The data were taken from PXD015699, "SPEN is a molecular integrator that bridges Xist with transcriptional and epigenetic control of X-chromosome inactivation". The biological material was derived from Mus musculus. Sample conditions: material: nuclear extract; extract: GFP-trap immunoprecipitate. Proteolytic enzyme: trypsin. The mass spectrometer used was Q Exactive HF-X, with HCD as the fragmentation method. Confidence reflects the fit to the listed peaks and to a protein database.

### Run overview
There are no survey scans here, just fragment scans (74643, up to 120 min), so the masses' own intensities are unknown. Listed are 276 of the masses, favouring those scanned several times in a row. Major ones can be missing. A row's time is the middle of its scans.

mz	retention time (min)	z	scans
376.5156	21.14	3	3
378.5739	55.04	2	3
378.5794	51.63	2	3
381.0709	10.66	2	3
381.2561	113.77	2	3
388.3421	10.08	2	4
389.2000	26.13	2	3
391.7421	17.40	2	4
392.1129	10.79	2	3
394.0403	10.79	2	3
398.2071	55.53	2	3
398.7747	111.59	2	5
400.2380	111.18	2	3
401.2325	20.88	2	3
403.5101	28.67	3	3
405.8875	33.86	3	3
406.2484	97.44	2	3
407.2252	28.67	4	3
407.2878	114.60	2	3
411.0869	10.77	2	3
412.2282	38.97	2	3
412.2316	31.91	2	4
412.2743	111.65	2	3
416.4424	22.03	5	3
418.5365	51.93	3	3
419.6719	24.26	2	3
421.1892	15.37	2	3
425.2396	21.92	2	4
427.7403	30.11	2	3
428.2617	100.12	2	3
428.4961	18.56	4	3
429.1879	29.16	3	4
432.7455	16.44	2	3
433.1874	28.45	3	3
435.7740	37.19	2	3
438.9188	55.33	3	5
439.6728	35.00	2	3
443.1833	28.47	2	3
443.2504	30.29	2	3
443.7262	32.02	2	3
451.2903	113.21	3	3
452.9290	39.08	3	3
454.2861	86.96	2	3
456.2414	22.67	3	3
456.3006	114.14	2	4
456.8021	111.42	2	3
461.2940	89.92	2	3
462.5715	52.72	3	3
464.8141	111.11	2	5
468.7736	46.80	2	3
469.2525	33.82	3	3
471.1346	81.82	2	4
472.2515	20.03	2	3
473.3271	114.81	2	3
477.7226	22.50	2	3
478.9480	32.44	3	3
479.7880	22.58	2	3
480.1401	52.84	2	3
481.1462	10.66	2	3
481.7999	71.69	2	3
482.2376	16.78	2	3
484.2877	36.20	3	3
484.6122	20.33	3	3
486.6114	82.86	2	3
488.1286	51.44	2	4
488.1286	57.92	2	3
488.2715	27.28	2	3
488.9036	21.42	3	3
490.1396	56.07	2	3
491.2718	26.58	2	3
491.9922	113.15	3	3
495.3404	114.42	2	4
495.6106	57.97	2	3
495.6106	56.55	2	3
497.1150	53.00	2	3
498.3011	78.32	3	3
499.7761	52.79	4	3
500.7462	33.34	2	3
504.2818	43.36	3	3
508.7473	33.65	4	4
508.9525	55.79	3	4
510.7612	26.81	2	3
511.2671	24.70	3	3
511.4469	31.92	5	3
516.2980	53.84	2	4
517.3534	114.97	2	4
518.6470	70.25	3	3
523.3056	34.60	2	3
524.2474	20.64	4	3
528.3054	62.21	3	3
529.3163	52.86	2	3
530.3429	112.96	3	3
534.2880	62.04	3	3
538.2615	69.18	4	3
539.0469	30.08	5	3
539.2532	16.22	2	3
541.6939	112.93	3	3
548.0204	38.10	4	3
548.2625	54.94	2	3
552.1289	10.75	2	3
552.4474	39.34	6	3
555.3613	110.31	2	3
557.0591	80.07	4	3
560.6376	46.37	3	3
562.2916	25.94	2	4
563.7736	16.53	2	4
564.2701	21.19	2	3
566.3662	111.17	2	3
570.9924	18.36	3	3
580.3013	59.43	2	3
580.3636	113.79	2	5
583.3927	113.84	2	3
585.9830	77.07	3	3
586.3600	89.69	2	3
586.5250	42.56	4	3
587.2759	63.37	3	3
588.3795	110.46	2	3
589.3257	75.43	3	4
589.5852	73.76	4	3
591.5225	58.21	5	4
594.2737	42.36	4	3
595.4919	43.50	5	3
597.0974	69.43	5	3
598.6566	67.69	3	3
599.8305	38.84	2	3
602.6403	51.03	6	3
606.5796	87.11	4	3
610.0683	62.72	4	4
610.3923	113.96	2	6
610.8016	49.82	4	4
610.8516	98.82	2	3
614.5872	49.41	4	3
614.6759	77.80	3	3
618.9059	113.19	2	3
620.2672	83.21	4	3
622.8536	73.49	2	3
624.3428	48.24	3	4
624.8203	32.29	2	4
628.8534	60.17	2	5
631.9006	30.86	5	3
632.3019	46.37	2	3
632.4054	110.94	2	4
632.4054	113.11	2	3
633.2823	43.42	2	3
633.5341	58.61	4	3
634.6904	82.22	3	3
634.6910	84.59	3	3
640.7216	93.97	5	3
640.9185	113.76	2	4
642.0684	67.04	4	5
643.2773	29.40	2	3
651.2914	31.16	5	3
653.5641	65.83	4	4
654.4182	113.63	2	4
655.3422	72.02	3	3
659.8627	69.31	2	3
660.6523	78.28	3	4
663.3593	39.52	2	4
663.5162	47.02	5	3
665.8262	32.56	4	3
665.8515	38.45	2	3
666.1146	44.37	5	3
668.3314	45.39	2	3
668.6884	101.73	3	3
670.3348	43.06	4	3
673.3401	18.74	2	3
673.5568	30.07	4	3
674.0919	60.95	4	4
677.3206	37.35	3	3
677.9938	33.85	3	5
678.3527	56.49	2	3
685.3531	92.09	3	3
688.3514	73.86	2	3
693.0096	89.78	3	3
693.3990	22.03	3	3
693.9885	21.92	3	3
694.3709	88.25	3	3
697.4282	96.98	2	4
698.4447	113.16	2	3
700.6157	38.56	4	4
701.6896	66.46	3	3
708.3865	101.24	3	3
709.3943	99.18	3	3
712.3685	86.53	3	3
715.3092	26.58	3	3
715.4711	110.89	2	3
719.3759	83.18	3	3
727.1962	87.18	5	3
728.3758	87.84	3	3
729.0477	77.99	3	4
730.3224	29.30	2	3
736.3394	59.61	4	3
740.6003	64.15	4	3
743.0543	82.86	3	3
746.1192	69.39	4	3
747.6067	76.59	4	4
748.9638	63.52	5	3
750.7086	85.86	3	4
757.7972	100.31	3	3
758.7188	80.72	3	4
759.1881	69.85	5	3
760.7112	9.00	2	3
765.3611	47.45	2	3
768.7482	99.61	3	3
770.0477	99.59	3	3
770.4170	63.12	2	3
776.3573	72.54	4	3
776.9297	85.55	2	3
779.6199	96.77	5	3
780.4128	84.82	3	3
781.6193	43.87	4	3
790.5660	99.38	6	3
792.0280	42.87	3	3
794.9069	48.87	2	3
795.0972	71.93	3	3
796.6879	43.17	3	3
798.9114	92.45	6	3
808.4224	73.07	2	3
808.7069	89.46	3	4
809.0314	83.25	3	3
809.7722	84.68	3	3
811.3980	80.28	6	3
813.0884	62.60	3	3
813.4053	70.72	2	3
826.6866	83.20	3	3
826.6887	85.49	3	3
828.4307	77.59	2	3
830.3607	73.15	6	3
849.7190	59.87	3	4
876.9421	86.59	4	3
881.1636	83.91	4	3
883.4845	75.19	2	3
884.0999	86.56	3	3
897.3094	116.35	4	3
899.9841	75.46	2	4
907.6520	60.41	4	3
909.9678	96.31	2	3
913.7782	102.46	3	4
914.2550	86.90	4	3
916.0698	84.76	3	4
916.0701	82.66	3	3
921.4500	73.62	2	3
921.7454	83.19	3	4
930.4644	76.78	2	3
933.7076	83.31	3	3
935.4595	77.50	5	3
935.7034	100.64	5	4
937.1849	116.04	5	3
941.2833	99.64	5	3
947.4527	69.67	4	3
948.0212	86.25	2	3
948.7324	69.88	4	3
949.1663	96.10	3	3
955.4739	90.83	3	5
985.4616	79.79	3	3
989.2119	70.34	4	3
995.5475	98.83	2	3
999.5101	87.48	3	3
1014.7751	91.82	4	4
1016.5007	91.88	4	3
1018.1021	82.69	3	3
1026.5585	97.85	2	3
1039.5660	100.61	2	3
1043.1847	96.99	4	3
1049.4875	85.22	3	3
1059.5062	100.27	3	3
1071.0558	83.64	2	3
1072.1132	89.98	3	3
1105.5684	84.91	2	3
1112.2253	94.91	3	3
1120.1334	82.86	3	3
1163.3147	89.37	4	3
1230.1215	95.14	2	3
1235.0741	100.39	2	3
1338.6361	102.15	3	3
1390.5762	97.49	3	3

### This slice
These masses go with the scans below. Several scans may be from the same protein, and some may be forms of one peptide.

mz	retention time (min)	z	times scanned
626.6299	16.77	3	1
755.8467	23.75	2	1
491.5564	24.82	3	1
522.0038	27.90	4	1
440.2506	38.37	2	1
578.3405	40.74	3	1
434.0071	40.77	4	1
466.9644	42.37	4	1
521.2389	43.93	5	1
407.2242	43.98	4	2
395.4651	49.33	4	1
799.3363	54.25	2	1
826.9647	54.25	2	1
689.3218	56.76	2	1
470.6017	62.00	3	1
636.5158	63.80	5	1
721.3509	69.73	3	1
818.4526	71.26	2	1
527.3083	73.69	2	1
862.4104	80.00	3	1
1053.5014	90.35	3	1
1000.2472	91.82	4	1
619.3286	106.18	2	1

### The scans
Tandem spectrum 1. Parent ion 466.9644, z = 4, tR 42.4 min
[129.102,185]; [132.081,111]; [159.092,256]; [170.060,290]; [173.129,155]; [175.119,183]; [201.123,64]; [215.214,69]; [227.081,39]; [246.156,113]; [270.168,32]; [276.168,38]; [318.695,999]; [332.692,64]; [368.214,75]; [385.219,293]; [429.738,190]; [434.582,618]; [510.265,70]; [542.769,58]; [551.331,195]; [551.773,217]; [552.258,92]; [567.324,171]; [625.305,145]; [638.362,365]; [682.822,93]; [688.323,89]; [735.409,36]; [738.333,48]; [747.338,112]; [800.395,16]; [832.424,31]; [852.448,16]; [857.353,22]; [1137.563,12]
Fragment matches:
m/z 175.119: y1 +R
m/z 429.738: y6++
m/z 551.773: y8++ +ED
m/z 625.305: y9++ +F
m/z 682.822: y10++ +D
m/z 747.338: y11++ +E
m/z 542.769: y8-H2O++
m/z 738.333: y11-H2O++
m/z 159.092: imm. W
Rank 1: WGQEDFEDNRHLYR, 0.90
Source protein: DEP domain-containing protein 1B (Depdc1b, Q8BH88)

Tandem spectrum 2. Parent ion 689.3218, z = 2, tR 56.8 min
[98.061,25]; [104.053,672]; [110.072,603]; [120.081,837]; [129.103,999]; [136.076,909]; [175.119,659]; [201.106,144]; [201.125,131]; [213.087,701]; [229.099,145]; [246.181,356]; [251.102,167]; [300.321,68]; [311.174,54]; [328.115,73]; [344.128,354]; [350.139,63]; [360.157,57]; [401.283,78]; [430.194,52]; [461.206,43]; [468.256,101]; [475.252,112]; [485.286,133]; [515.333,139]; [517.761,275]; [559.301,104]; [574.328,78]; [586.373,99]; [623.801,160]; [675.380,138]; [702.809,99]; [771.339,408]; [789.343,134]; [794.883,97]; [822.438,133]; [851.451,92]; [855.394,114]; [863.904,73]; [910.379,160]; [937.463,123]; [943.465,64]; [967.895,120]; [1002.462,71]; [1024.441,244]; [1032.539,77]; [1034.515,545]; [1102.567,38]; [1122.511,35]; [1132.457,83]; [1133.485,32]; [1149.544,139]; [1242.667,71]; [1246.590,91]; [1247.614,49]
Fragment matches:
m/z 246.181: y2 +VK
m/z 475.252: y4 +ND
m/z 822.438: y7 +FTV
m/z 937.463: y8 +D
m/z 1034.515: y9 +P
m/z 517.761: y9++
m/z 1149.544: y10 +D
m/z 1246.590: y11 +P
m/z 623.801: y11++
m/z 229.099: b2 +MP
m/z 344.128: b3 +D
m/z 1132.457: b10
m/z 129.103: y1-H2O
m/z 201.106: a2
m/z 328.115: internal DPD
m/z 360.157: internal PDF
m/z 430.194: internal TVND
m/z 461.206: internal PDFT
m/z 104.053: imm. M
m/z 120.081: imm. F
Rank 1: MPDPDFTVNDVK, 0.99
Source protein: Lysine-specific demethylase 2A (Kdm2a, P59997)

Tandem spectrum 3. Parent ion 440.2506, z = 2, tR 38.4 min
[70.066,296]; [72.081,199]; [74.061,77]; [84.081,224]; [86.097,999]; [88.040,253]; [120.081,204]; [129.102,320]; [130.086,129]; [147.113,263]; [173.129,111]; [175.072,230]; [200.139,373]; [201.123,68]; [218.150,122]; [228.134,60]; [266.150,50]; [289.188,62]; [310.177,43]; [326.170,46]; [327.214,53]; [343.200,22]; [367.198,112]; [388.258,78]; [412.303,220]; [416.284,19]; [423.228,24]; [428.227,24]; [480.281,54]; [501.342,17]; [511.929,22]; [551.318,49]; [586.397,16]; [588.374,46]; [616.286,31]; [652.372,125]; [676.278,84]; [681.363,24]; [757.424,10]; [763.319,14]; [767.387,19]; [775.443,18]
Fragment matches:
m/z 147.113: y1 +K
m/z 310.177: y2 +Y
m/z 367.198: y3 +G
m/z 480.281: y4 +I
m/z 551.318: y5 +A
m/z 652.372: y6 +T
m/z 228.134: b2 +NL
m/z 129.102: y1-H2O
m/z 130.086: y1-NH3
m/z 200.139: a2
m/z 343.200: internal TAIG
m/z 74.061: imm. T
m/z 84.081: imm. K-NH3
m/z 86.097: imm. L/I
Rank 1: NLTAIGYK, 0.95
Source protein: Predicted gene 17067 (Gm17067, E9Q6S4)

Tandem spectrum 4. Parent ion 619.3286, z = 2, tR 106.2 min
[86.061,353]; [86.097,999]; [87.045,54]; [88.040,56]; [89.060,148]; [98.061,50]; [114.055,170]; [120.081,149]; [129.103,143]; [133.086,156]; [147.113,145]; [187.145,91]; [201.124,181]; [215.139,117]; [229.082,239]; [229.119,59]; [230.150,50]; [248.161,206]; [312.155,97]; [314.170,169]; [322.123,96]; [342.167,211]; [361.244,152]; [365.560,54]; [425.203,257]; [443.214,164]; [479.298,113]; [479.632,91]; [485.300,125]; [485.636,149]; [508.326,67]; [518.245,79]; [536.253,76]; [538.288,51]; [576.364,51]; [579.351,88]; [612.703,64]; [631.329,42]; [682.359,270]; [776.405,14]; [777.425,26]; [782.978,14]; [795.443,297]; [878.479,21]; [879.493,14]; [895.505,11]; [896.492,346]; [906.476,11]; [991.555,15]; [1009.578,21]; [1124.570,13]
Fragment matches:
m/z 147.113: y1 +K
m/z 248.161: y2 +T
m/z 361.244: y3 +L
m/z 579.351: y5 +AF
m/z 682.359: y6 +C
m/z 795.443: y7 +L
m/z 896.492: y8 +T
m/z 1009.578: y9 +L
m/z 114.055: b1 +(+42.01)-A
m/z 229.082: b2 +D
m/z 342.167: b3 +L
m/z 443.214: b4 +T
m/z 129.103: y1-H2O
m/z 230.150: y2-H2O
m/z 878.479: y8-H2O
m/z 425.203: b4-H2O
m/z 538.288: b5-H2O
m/z 86.061: a1
m/z 314.170: a3
m/z 187.145: internal LT-CO
m/z 201.124: internal DL-CO
m/z 215.139: internal LT
m/z 229.119: internal DL
m/z 322.123: internal CAF
m/z 86.097: imm. L/I
m/z 88.040: imm. D
m/z 120.081: imm. F
Rank 1: (+42.01)-ADLTLCAFLTK, 0.99
Source protein: Zinc finger CCCH-type antiviral protein 1-like (Zc3hav1l, Q8BFR1)

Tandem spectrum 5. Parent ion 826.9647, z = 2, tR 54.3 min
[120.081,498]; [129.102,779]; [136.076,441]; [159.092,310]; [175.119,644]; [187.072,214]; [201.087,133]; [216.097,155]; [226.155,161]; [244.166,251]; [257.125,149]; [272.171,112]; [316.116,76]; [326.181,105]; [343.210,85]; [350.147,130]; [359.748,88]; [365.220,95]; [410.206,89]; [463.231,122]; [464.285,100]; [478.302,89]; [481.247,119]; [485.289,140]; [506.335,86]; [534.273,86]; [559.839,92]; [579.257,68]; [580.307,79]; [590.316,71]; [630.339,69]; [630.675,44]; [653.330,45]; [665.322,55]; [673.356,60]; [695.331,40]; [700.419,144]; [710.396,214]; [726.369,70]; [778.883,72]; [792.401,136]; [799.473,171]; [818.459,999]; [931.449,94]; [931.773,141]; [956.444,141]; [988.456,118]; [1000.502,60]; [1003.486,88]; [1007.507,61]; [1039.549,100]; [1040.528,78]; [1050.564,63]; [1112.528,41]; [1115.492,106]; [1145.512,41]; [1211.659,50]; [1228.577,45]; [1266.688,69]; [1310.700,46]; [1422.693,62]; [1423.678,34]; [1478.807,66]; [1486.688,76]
Fragment matches:
m/z 175.119: y1 +R
m/z 343.210: y3 +PA
m/z 700.419: y6 +PFL
m/z 464.285: y8++ +AR
m/z 257.125: b3 +QGA
m/z 726.369: b8
m/z 1050.564: b11 +ARP
m/z 1310.700: b13 +FL
m/z 1478.807: b15 +PA
m/z 326.181: y3-NH3
m/z 1039.549: y9-NH3
m/z 1266.688: y12-NH3
m/z 410.206: b5-NH3
m/z 481.247: b6-NH3
m/z 580.307: b7-NH3
m/z 590.316: b12-H2O++
m/z 818.459: p-NH3++
m/z 120.081: imm. F
Rank 1: QGALGAVEARPFLPAR, 0.90
Source protein: Zinc finger CCCH-type antiviral protein 1-like (Zc3hav1l, Q8BFR1)

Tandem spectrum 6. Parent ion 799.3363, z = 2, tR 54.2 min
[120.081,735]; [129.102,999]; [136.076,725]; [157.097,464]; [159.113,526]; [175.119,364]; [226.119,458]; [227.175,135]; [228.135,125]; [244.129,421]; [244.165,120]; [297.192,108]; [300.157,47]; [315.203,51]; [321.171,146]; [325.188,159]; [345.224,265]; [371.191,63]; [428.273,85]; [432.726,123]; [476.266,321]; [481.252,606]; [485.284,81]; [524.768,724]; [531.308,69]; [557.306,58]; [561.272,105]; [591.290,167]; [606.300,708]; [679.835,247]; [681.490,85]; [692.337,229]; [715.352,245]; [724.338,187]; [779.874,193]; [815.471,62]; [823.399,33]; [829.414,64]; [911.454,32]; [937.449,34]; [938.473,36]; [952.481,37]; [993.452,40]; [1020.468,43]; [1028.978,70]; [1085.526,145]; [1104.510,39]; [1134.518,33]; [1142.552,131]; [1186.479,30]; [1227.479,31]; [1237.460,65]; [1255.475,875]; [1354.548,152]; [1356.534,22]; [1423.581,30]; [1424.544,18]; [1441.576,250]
Fragment matches:
m/z 175.119: y1 +R
m/z 345.224: y3 +GL
m/z 1255.475: y11
m/z 1354.548: y12 +V
m/z 1441.576: y13 +S
m/z 157.097: b2 +GV
m/z 244.129: b3 +S
m/z 1237.460: y11-H2O
m/z 1424.544: y13-NH3
m/z 226.119: b3-H2O
m/z 325.188: b4-H2O
m/z 129.102: a2
Rank 1: GVSVCE(-18.01)TECTDM(+15.99)GLR, 0.10; GVSVCETE(-18.01)CTDM(+15.99)GLR, 0.10; GVSVCETECTD(-18.01)M(+15.99)GLR, 0.05; GVSVCETECT(-18.01)DM(+15.99)GLR, 0.05
Source protein: Mitochondrial amidoxime reducing component 2 (Mtarc2, Q922Q1), if the peptide is right

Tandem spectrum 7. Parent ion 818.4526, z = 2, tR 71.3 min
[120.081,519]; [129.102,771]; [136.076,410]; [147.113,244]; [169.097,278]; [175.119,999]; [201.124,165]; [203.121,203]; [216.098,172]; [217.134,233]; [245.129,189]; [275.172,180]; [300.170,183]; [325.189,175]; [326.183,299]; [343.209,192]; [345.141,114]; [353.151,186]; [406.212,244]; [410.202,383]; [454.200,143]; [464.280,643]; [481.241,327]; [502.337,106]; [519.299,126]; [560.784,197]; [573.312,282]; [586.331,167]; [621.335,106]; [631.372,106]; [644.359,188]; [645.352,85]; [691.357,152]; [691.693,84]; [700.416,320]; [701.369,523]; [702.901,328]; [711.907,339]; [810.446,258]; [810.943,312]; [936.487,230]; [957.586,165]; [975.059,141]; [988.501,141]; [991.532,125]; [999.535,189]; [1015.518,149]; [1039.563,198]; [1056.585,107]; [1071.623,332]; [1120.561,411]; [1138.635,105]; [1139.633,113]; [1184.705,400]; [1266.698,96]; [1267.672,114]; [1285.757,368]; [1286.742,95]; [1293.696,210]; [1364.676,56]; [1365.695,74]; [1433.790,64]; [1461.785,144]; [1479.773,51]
Relative to scan 5, the neutral mass is about 17.02 Da lighter. Shared peaks include that scan's y1, y3, y6 and y8++. Moved by the same mass: scan 5's b13 to 1293.696, b15 to 1461.785.
Fragment matches:
m/z 175.119: y1 +R
m/z 343.209: y3 +PA
m/z 700.416: y6 +PFL
m/z 464.280: y8++ +AR
m/z 410.202: b5
m/z 481.241: b6 +A
m/z 936.487: b10
m/z 1293.696: b13 +PFL
m/z 1461.785: b15 +PA
m/z 326.183: y3-NH3
m/z 586.331: y5-NH3
m/z 1039.563: y9-NH3
m/z 1138.635: y10-NH3
m/z 1266.698: y12-NH3
m/z 1433.790: a15
m/z 120.081: imm. F
m/z 1139.633: y10-NH3 M+1
Rank 1: (-17.03)-QGALGAVEARPFLPAR, 0.90
Source protein: Zinc finger CCCH-type antiviral protein 1-like (Zc3hav1l, Q8BFR1)

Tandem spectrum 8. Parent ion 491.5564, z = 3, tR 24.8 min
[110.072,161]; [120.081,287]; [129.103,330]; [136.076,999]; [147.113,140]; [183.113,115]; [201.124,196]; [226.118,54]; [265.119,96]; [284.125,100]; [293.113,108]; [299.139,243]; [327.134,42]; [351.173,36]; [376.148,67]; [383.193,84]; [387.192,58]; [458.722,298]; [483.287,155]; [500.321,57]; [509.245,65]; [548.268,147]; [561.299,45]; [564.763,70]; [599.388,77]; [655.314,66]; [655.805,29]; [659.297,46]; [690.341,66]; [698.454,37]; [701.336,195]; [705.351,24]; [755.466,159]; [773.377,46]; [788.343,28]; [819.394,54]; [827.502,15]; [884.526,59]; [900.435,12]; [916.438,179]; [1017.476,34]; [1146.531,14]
Fragment matches:
m/z 147.113: y1 +K
m/z 561.299: y4 +ERE
m/z 690.341: y5 +E
m/z 916.438: y7 +PE
m/z 458.722: y7++
m/z 1017.476: y8 +T
m/z 509.245: y8++
m/z 1146.531: y9 +E
m/z 327.134: b2 +YY
m/z 129.103: y1-H2O
m/z 564.763: y9-H2O++
m/z 299.139: a2
m/z 265.119: internal YE-CO
m/z 293.113: internal YE
m/z 136.076: imm. Y
Rank 1: YYETPEEEREK, 0.99
Source protein: Lysine-specific demethylase 2A (Kdm2a, P59997)

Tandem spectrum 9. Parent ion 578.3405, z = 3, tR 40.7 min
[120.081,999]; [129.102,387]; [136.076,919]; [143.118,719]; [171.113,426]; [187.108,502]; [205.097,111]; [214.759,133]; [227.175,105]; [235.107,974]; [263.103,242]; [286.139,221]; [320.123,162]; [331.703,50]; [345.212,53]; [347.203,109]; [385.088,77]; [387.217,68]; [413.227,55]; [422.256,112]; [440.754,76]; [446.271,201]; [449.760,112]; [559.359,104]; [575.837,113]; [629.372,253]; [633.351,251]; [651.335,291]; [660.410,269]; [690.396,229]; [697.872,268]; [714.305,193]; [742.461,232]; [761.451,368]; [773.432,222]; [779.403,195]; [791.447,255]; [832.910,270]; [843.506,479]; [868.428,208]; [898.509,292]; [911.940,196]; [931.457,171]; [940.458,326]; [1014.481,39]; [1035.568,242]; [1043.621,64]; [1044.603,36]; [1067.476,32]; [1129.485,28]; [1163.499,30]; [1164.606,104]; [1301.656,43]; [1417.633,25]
Fragment matches:
m/z 345.212: y3 +PTK
m/z 629.372: y5 +QR
m/z 742.461: y6 +L
m/z 843.506: y7 +T
m/z 422.256: y7++
m/z 1043.621: y9 +TV
m/z 690.396: b6
m/z 791.447: b7 +T
m/z 129.102: y1-H2O
m/z 773.432: b7-H2O
m/z 387.217: b7-H2O++
m/z 136.076: imm. Y
Rank 1: IRGSYLTVTLQRPTK, 0.90
Source protein: Lysine-specific demethylase 2A (Kdm2a, P59997)
Likely interfering peptide: VADFGSATFDHEHHTTIVATR [z=4] - b2 171.113, b3 286.139, y3 347.203, y4 446.271, y5 559.359, y7 761.451, y8 898.509, y9 1035.568, y10 1164.606

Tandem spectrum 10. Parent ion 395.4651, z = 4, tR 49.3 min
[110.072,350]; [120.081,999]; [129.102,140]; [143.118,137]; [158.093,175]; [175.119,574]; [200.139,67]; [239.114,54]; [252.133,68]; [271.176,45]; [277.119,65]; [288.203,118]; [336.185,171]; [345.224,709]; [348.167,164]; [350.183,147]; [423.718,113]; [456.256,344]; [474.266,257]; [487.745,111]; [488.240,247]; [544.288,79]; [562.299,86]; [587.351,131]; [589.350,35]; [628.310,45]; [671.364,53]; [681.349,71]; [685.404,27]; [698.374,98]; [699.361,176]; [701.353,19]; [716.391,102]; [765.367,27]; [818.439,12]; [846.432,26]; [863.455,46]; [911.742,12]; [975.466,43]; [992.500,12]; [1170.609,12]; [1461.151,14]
Fragment matches:
m/z 175.119: y1 +R
m/z 288.203: y2 +L
m/z 345.224: y3 +G
m/z 474.266: y4 +E
m/z 587.351: y5 +L
m/z 716.391: b6
m/z 863.455: b7 +F
m/z 992.500: b8 +E
m/z 158.093: y1-NH3
m/z 271.176: y2-NH3
m/z 456.256: y4-H2O
m/z 348.167: b3-NH3
m/z 562.299: b5-NH3
m/z 698.374: b6-H2O
m/z 699.361: b6-NH3
m/z 350.183: b6-NH3++
m/z 846.432: b7-NH3
m/z 423.718: b7-NH3++
m/z 975.466: b8-NH3
m/z 487.745: b8-H2O++
m/z 488.240: b8-NH3++
m/z 544.288: b9-H2O++
m/z 200.139: a2
m/z 239.114: internal TH
m/z 277.119: internal FE
m/z 110.072: imm. H
m/z 120.081: imm. F
Rank 1: QVHLTHFELEGLR, 0.99
Source protein: Lysine-specific demethylase 2A (Kdm2a, P59997)

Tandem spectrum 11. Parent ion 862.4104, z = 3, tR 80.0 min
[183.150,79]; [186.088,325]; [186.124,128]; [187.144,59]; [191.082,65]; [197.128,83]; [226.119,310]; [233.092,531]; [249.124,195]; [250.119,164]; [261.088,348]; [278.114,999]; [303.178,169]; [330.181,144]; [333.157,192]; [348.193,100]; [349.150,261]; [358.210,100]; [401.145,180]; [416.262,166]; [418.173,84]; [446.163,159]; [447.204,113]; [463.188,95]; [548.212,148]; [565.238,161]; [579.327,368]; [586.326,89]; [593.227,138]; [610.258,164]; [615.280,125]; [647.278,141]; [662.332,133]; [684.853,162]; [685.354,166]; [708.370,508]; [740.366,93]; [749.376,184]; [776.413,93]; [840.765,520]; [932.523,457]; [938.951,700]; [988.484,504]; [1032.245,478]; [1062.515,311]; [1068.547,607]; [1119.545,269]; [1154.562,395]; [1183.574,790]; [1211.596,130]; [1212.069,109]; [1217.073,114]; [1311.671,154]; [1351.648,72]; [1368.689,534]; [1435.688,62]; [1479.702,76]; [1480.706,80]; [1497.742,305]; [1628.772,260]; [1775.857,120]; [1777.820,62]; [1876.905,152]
Fragment matches:
m/z 303.178: y2 +QR
m/z 416.262: y3 +I
m/z 579.327: y4 +Y
m/z 708.370: y5 +E
m/z 1068.547: y8 +FNV
m/z 1183.574: y9 +D
m/z 1311.671: y10 +K
m/z 1368.689: y11 +G
m/z 684.853: y11++
m/z 1497.742: y12 +E
m/z 749.376: y12++
m/z 1628.772: y13 +M
m/z 1775.857: y14 +F
m/z 1876.905: y15 +T
m/z 938.951: y15++
m/z 988.484: y16++ +V
m/z 1154.562: y19++ +ANF
m/z 1211.596: y20++ +N
m/z 278.114: b2 +YN
m/z 349.150: b3 +A
m/z 463.188: b4 +N
m/z 610.258: b5 +F
m/z 1351.648: y11-NH3
m/z 1479.702: y12-H2O
m/z 1480.706: y12-NH3
m/z 740.366: y12-H2O++
m/z 261.088: b2-NH3
m/z 446.163: b4-NH3
m/z 593.227: b5-NH3
m/z 250.119: a2
m/z 186.088: internal NA
m/z 186.124: internal GK
m/z 249.124: internal TF
m/z 330.181: internal FVT-H2O
m/z 333.157: internal ANF
m/z 348.193: internal FVT
m/z 685.354: y11++ M+1
Rank 1: YNANFVTFMEGKDFNVEYIQR, 0.99
Source protein: Lysine-specific demethylase 2A (Kdm2a, P59997)

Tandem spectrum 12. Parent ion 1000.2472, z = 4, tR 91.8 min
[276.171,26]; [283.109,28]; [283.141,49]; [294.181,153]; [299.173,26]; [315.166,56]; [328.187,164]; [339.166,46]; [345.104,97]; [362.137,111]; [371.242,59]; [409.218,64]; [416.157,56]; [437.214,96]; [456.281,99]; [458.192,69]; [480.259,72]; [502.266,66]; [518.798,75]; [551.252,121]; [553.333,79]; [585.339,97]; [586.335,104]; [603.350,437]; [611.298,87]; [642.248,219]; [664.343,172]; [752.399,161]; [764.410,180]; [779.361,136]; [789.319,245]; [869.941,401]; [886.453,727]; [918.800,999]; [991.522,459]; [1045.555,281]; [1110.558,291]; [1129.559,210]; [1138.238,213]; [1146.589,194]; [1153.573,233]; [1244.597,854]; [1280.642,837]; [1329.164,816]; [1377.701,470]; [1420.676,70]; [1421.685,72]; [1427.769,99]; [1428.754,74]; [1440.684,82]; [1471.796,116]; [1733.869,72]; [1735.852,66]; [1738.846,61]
Fragment matches:
m/z 294.181: y2 +FK
m/z 480.259: y3 +W
m/z 611.298: y4 +M
m/z 1733.869: y14
m/z 1280.642: y22++
m/z 1329.164: y23++ +P
m/z 886.453: y23+++
m/z 1377.701: y24++ +P
m/z 918.800: y24+++
m/z 328.187: b3 +DVI
m/z 456.281: b4 +K
m/z 603.350: b5 +F
m/z 1129.559: b9
m/z 1244.597: b10 +D
m/z 276.171: y2-H2O
m/z 585.339: b5-H2O
m/z 586.335: b5-NH3
m/z 1420.676: b12-H2O
m/z 1421.685: b12-NH3
m/z 416.157: internal WND
m/z 502.266: internal KFPE
m/z 642.248: internal PEWND
Rank 1: DVIKFPEWNDPPPGTSQENIPVRPIVMNSEMWFK, 0.90
Source protein: DEP domain-containing protein 1B (Depdc1b, Q8BH88)

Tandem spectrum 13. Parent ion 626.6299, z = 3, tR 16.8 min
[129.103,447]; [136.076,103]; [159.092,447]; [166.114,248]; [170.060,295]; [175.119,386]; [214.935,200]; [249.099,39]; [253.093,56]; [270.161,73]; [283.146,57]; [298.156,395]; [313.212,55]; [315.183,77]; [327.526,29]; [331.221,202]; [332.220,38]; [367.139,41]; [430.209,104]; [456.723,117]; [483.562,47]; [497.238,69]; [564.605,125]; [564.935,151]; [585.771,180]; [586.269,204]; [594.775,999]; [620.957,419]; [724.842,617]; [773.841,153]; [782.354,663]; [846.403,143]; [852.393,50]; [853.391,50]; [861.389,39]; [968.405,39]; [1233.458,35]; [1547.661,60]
Fragment matches:
m/z 175.119: y1 +R
m/z 331.221: y2 +R
m/z 166.114: y2++
m/z 456.723: y7++
m/z 724.842: y12++
m/z 483.562: y12+++
m/z 782.354: y13++ +D
m/z 846.403: y14++ +K
m/z 564.605: y14+++
m/z 315.183: b2 +WK
m/z 430.209: b3 +D
m/z 1547.661: b13
m/z 852.393: b14++ +R
m/z 313.212: y2-H2O
m/z 773.841: y13-NH3++
m/z 298.156: b2-NH3
m/z 620.957: p-NH3+++
m/z 253.093: internal DH
m/z 367.139: internal DHN
m/z 159.092: imm. W
m/z 564.935: y14+++ M+1
Rank 1: WKDHNVGEHSQNDRR, 0.90
Source protein: Predicted gene 17067 (Gm17067, E9Q6S4)

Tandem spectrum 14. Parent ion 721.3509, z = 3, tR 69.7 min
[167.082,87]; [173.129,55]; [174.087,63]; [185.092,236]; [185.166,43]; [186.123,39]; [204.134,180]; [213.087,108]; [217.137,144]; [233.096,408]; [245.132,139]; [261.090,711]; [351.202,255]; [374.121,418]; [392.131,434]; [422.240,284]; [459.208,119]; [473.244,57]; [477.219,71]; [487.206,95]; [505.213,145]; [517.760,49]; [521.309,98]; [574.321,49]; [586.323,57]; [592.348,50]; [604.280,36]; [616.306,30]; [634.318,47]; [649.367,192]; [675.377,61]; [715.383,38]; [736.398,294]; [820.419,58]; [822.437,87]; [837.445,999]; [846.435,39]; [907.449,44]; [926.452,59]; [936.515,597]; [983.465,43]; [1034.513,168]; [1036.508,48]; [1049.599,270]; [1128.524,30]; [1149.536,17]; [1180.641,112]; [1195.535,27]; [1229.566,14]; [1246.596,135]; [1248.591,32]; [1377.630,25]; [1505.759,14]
Relative to scan 2, the neutral mass is about 784.40 Da heavier. The peaks in common include that scan's y7, y9, y9++, y10 and y11. Moved by the same mass: that scan's b3 to 1128.524 (b11 here).
Fragment matches:
m/z 574.321: y5
m/z 675.377: y6 +T
m/z 822.437: y7 +F
m/z 1034.513: y9 +PD
m/z 517.760: y9++
m/z 1149.536: y10 +D
m/z 1246.596: y11 +P
m/z 1377.630: y12 +M
m/z 1505.759: y13 +K
m/z 487.206: b5
m/z 1128.524: b11
m/z 1229.566: y11-NH3
m/z 174.087: a2
Rank 1: NSDGLGIKMPDPDFTVNDVK, 0.90
Source protein: Lysine-specific demethylase 2A (Kdm2a, P59997)
Likely interfering peptide: EMMLVTSGAVAFGK [z=2] - y2 204.134, b2 261.090, y3 351.202, b3 392.131, y4 422.240, b4 505.213, y5 521.309, y6 592.348, b5 604.280, y7 649.367, y8 736.398, y9 837.445, y10 936.515, y11 1049.599, y12 1180.641

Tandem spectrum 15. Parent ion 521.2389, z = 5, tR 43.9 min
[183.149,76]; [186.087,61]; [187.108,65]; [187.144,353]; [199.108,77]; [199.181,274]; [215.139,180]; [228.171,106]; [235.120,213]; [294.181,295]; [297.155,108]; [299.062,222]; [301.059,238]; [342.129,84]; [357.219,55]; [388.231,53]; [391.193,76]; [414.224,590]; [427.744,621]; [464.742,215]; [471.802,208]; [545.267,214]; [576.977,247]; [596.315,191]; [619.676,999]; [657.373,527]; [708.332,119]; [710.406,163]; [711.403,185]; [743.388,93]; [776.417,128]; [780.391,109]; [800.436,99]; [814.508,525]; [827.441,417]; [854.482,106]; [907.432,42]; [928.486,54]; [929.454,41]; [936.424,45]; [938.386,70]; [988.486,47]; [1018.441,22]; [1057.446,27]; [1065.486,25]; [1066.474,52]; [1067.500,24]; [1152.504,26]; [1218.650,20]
Fragment matches: no assignments
Rank 1: no peptide assigned

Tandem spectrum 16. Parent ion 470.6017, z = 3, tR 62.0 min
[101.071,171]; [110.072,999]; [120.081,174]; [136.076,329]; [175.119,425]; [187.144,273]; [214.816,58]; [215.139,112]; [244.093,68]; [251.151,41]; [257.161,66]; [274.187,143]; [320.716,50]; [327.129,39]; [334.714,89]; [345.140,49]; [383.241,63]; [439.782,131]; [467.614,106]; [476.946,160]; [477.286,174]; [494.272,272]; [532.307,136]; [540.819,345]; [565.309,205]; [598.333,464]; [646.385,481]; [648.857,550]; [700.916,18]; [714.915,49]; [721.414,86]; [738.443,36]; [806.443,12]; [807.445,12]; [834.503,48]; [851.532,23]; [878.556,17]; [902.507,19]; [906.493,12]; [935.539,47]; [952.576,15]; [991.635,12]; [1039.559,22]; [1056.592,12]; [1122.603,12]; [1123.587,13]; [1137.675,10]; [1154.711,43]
Fragment matches:
m/z 175.119: y1 +R
m/z 738.443: y5
m/z 851.532: y6 +L
m/z 952.576: y7 +T
m/z 540.819: y8++ +Q
m/z 598.333: y9++ +D
m/z 648.857: y10++ +T
m/z 215.139: b2 +LT
m/z 721.414: y5-NH3
m/z 834.503: y6-NH3
m/z 935.539: y7-NH3
m/z 532.307: y8-NH3++
m/z 187.144: a2
m/z 244.093: internal DQ
m/z 327.129: internal TDQ-H2O
m/z 345.140: internal TDQ
m/z 101.071: imm. Q
m/z 120.081: imm. F
Rank 1: LTDQTLFFLRR, 0.99
Source protein: Lysine-specific demethylase 2A (Kdm2a, P59997)
Likely interfering peptide: RRELLPLIYHHLLQAGYVR [z=5] - y2 274.187, y4 494.272, y5 565.309, b7 878.556, b8 991.635, y9 1056.592, b9 1154.711

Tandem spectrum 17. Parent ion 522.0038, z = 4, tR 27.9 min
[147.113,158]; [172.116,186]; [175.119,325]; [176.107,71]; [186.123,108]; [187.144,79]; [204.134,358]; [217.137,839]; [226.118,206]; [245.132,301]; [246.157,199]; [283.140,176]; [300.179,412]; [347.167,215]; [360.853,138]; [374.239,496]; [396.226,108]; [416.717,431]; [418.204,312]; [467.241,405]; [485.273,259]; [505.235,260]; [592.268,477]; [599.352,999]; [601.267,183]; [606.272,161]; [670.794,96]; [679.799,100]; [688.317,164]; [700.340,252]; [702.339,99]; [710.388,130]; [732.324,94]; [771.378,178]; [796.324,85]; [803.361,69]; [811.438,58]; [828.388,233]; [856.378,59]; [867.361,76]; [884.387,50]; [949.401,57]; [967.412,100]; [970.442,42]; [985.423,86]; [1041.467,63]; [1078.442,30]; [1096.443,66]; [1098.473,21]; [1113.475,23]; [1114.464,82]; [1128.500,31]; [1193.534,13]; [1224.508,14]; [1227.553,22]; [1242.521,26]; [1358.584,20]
Fragment matches:
m/z 147.113: y1 +K
m/z 204.134: y2 +G
m/z 374.239: y4 +GL
m/z 599.352: y6 +PQ
m/z 300.179: y6++
m/z 245.132: b2 +ML
m/z 1041.467: b9
m/z 1128.500: b10 +S
m/z 1358.584: b12 +TE
m/z 679.799: b12++
m/z 856.378: b15++ +QPQ
m/z 186.123: y2-H2O
m/z 485.273: y5-NH3
m/z 710.388: y7-NH3
m/z 606.272: b11-H2O++
m/z 670.794: b12-H2O++
m/z 217.137: a2
m/z 226.118: internal QP
m/z 283.140: internal PQG
m/z 396.226: internal PQGL
Rank 1: MLEEKDHSASTEQPQGLGK, 0.99
Source protein: Zinc finger CCCH-type antiviral protein 1-like (Zc3hav1l, Q8BFR1)

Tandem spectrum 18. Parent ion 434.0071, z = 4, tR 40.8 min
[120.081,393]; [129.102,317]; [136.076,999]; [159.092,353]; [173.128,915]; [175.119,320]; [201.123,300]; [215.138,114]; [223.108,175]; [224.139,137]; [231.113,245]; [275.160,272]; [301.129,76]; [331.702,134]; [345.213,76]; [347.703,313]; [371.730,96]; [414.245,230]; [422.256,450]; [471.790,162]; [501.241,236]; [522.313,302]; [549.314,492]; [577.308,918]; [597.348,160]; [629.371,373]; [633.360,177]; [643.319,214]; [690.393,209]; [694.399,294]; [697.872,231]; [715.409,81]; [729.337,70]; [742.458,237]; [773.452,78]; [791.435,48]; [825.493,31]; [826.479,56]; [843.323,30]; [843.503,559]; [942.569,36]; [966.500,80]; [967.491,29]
The same neutral mass as scan 9, in a different charge state and at about the same time. Recurring here: scan 9's b6, b7, y3, y5, y6, y7 and y7++.
Fragment matches:
m/z 345.213: y3 +PTK
m/z 629.371: y5 +QR
m/z 742.458: y6 +L
m/z 371.730: y6++
m/z 843.503: y7 +T
m/z 422.256: y7++
m/z 942.569: y8 +V
m/z 471.790: y8++
m/z 522.313: y9++ +T
m/z 414.245: b4
m/z 577.308: b5 +Y
m/z 690.393: b6 +L
m/z 791.435: b7 +T
m/z 129.102: y1-H2O
m/z 825.493: y7-H2O
m/z 826.479: y7-NH3
m/z 549.314: a5
m/z 173.128: internal TV-CO
m/z 201.123: internal TV
m/z 215.138: internal LT
m/z 136.076: imm. Y
Rank 1: IRGSYLTVTLQRPTK, 0.99
Source protein: Lysine-specific demethylase 2A (Kdm2a, P59997)

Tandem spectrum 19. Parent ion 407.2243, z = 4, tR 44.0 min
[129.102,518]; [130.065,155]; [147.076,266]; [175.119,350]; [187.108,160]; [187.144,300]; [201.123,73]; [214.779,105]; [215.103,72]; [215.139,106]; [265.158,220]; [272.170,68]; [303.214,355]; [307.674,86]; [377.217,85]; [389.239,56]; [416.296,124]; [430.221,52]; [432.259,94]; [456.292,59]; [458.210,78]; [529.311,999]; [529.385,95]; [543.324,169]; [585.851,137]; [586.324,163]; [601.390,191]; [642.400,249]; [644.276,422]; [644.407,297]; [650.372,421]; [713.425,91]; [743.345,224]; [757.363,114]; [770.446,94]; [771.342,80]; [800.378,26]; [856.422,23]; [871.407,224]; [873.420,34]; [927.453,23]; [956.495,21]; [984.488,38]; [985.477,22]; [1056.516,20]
Fragment matches:
m/z 175.119: y1 +R
m/z 303.214: y2 +K
m/z 432.259: y3 +E
m/z 529.311: y4 +P
m/z 265.158: y4++
m/z 642.400: y5 +L
m/z 770.446: y6 +Q
m/z 757.363: b6
m/z 856.422: b7 +V
m/z 984.488: b8 +Q
m/z 377.217: y6-NH3++
m/z 201.123: a2
m/z 956.495: a8
Rank 1: LDRWADVQLPEKR, 0.99
Source protein: Putative helicase MOV-10 (Mov10, P23249)

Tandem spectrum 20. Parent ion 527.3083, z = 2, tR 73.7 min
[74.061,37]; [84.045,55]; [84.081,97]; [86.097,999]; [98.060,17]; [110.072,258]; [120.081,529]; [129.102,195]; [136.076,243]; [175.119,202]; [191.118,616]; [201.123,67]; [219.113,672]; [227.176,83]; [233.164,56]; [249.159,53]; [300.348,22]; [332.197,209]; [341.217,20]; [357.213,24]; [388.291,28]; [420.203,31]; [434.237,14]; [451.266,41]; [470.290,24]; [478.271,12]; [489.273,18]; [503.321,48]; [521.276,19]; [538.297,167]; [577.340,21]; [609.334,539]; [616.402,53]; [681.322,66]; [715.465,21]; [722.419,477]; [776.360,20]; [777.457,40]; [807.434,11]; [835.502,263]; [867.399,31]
Fragment matches:
m/z 175.119: y1 +R
m/z 451.266: y3 +YL
m/z 538.297: y4 +S
m/z 609.334: y5 +A
m/z 722.419: y6 +L
m/z 835.502: y7 +L
m/z 219.113: b2 +AF
m/z 332.197: b3 +L
m/z 434.237: y3-NH3
m/z 521.276: y4-NH3
m/z 191.118: a2
m/z 227.176: internal LL
m/z 86.097: imm. L/I
m/z 120.081: imm. F
m/z 136.076: imm. Y
Rank 1: AFLLASYLR, 0.99
Source protein: a variant or close relative of Predicted gene 17067 (Gm17067, E9Q6S4)

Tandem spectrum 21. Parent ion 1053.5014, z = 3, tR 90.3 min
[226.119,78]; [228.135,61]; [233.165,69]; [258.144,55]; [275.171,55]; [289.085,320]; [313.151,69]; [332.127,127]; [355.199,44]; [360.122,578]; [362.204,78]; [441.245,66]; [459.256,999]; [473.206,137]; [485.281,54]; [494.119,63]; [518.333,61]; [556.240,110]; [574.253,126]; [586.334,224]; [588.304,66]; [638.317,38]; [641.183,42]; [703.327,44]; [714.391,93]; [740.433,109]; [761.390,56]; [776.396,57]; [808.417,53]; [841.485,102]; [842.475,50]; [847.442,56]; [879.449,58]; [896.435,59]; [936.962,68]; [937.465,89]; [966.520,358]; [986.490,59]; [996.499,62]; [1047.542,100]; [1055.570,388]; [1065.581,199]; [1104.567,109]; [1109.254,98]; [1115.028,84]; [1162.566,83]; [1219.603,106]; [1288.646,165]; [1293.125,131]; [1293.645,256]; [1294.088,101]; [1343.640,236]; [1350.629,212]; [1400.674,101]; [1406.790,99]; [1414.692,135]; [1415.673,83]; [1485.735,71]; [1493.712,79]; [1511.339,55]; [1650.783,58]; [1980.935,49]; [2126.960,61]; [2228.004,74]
Fragment matches:
m/z 275.171: y2 +QK
m/z 362.204: y3 +S
m/z 459.256: y4 +P
m/z 936.962: y15++
m/z 986.490: y16++ +V
m/z 1104.567: y18++ +VH
m/z 1219.603: y20++ +DD
m/z 1343.640: y22++ +TF
m/z 289.085: b2 +(+42.01)-MD
m/z 360.122: b3 +A
m/z 473.206: b4 +L
m/z 574.253: b5 +T
m/z 1293.125: b21++
m/z 1350.629: b22++ +D
m/z 258.144: y2-NH3
m/z 441.245: y4-H2O
m/z 556.240: b5-H2O
m/z 332.127: a3
m/z 313.151: internal PSQ
m/z 937.465: y15++ M+1
Rank 1: (+42.01)-MDALTFDDVHVHFTREEWSLLDPSQK, 0.90
Source protein: Predicted gene 17067 (Gm17067, E9Q6S4)

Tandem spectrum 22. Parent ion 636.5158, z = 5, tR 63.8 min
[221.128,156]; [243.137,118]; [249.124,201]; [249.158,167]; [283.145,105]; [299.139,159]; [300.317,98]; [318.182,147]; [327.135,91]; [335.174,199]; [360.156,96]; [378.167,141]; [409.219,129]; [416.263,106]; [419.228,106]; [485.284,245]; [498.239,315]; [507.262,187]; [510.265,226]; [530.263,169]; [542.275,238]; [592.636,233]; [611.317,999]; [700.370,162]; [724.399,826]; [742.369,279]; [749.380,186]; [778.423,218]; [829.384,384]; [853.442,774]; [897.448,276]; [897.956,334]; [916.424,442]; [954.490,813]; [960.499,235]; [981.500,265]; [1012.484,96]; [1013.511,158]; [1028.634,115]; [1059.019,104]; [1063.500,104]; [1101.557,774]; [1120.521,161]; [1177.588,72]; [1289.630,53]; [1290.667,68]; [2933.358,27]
Fragment matches:
m/z 335.174: y3 +GMK
m/z 498.239: y4 +Y
m/z 611.317: y5 +L
m/z 742.369: y6 +M
m/z 829.384: y7 +S
m/z 916.424: y8 +S
m/z 1063.500: y9 +F
m/z 1120.521: y10 +G
m/z 1013.511: b8
m/z 507.262: b8++
m/z 897.448: b15++
m/z 981.500: b17++ +PA
m/z 897.956: b15++ M+1
Rank 1: LRTIYNHDFKPSYGTPAPGFSSMLYGMK, 0.90
Source protein: Putative helicase MOV-10 (Mov10, P23249)
Likely interfering peptide: AVFTEITTFSR [z=2] - b3 318.182, y3 409.219, b4 419.228, y4 510.265, y6 724.399, y7 853.442, y8 954.490, y9 1101.557

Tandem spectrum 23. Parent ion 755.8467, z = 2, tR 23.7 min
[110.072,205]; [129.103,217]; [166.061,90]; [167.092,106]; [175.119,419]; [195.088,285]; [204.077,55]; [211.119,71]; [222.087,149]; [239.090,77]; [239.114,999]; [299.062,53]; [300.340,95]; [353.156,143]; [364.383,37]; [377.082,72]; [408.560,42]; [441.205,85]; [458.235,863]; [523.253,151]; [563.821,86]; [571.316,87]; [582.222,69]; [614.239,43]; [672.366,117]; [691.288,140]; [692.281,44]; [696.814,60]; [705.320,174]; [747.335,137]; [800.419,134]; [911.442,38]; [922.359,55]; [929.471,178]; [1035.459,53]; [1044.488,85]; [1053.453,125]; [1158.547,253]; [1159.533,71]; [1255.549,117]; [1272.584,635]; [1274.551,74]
Fragment matches:
m/z 175.119: y1 +R
m/z 458.235: y4 +PGE
m/z 571.316: y5 +L
m/z 672.366: y6 +T
m/z 800.419: y7 +Q
m/z 929.471: y8 +E
m/z 1044.488: y9 +D
m/z 1158.547: y10 +N
m/z 1272.584: y11 +N
m/z 705.320: y12++ +H
m/z 239.114: b2 +TH
m/z 353.156: b3 +N
m/z 582.222: b5 +ND
m/z 1053.453: b9
m/z 441.205: y4-NH3
m/z 911.442: y8-H2O
m/z 1255.549: y11-NH3
m/z 696.814: y12-NH3++
m/z 922.359: b8-H2O
m/z 1035.459: b9-H2O
m/z 211.119: a2
m/z 747.335: p-NH3++
m/z 110.072: imm. H
Rank 1: THNNDEQTLPGER, 0.99
Source protein: Condensin-2 complex subunit D3 (Ncapd3, Q6ZQK0)

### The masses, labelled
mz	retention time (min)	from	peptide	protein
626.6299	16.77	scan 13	WKDHNVGEHSQNDRR	Predicted gene 17067 (E9Q6S4)
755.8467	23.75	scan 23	THNNDEQTLPGER	Ncapd3
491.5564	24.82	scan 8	YYETPEEEREK	Kdm2a
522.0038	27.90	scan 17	MLEEKDHSASTEQPQGLGK	Zc3hav1l
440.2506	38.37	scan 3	NLTAIGYK	Predicted gene 17067 (E9Q6S4)
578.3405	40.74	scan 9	IRGSYLTVTLQRPTK	Kdm2a
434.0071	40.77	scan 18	IRGSYLTVTLQRPTK	Kdm2a
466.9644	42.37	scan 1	WGQEDFEDNRHLYR	Depdc1b
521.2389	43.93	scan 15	unknown	-
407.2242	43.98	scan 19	LDRWADVQLPEKR	Mov10
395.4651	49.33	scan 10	QVHLTHFELEGLR	Kdm2a
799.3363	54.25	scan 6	GVSVCE(-18.01)TECTDM(+15.99)GLR (only a guess)	Mtarc2, if the peptide is right
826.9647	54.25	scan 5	QGALGAVEARPFLPAR	Zc3hav1l
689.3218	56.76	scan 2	MPDPDFTVNDVK	Kdm2a
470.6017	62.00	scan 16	LTDQTLFFLRR	Kdm2a
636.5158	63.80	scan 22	LRTIYNHDFKPSYGTPAPGFSSMLYGMK	Mov10
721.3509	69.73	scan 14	NSDGLGIKMPDPDFTVNDVK	Kdm2a
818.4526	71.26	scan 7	(-17.03)-QGALGAVEARPFLPAR	Zc3hav1l
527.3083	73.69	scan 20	AFLLASYLR	a variant or close relative of Predicted gene 17067 (E9Q6S4)
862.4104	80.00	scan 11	YNANFVTFMEGKDFNVEYIQR	Kdm2a
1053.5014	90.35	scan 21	(+42.01)-MDALTFDDVHVHFTREEWSLLDPSQK	Predicted gene 17067 (E9Q6S4)
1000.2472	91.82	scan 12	DVIKFPEWNDPPPGTSQENIPVRPIVMNSEMWFK	Depdc1b
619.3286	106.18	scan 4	(+42.01)-ADLTLCAFLTK	Zc3hav1l

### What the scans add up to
- Scans 1 and 12: 2 peptides of DEP domain-containing protein 1B (Depdc1b, Q8BH88). These scans cover residues 92-105 and 124-157 of its 529 residues.
- Scans 2, 8, 9, 10, 11, 14, 16 and 18: 7 peptides of Lysine-specific demethylase 2A (Kdm2a, P59997). These scans cover residues 49-69, 80-99, 129-139, 450-462, 794-808 and 1106-1116 of its 1161 residues.
- Scans 3, 13, 20 and 21: 4 peptides of Predicted gene 17067 (Gm17067, E9Q6S4) or of its close relatives.
- Scans 4, 5, 7 and 17: 3 peptides of Zinc finger CCCH-type antiviral protein 1-like (Zc3hav1l, Q8BFR1). These scans cover residues 2-12 and 254-288 of its 296 residues.
- Scans 19 and 22: 2 peptides of Putative helicase MOV-10 (Mov10, P23249). These scans cover residues 35-62 and 79-91 of its 1004 residues.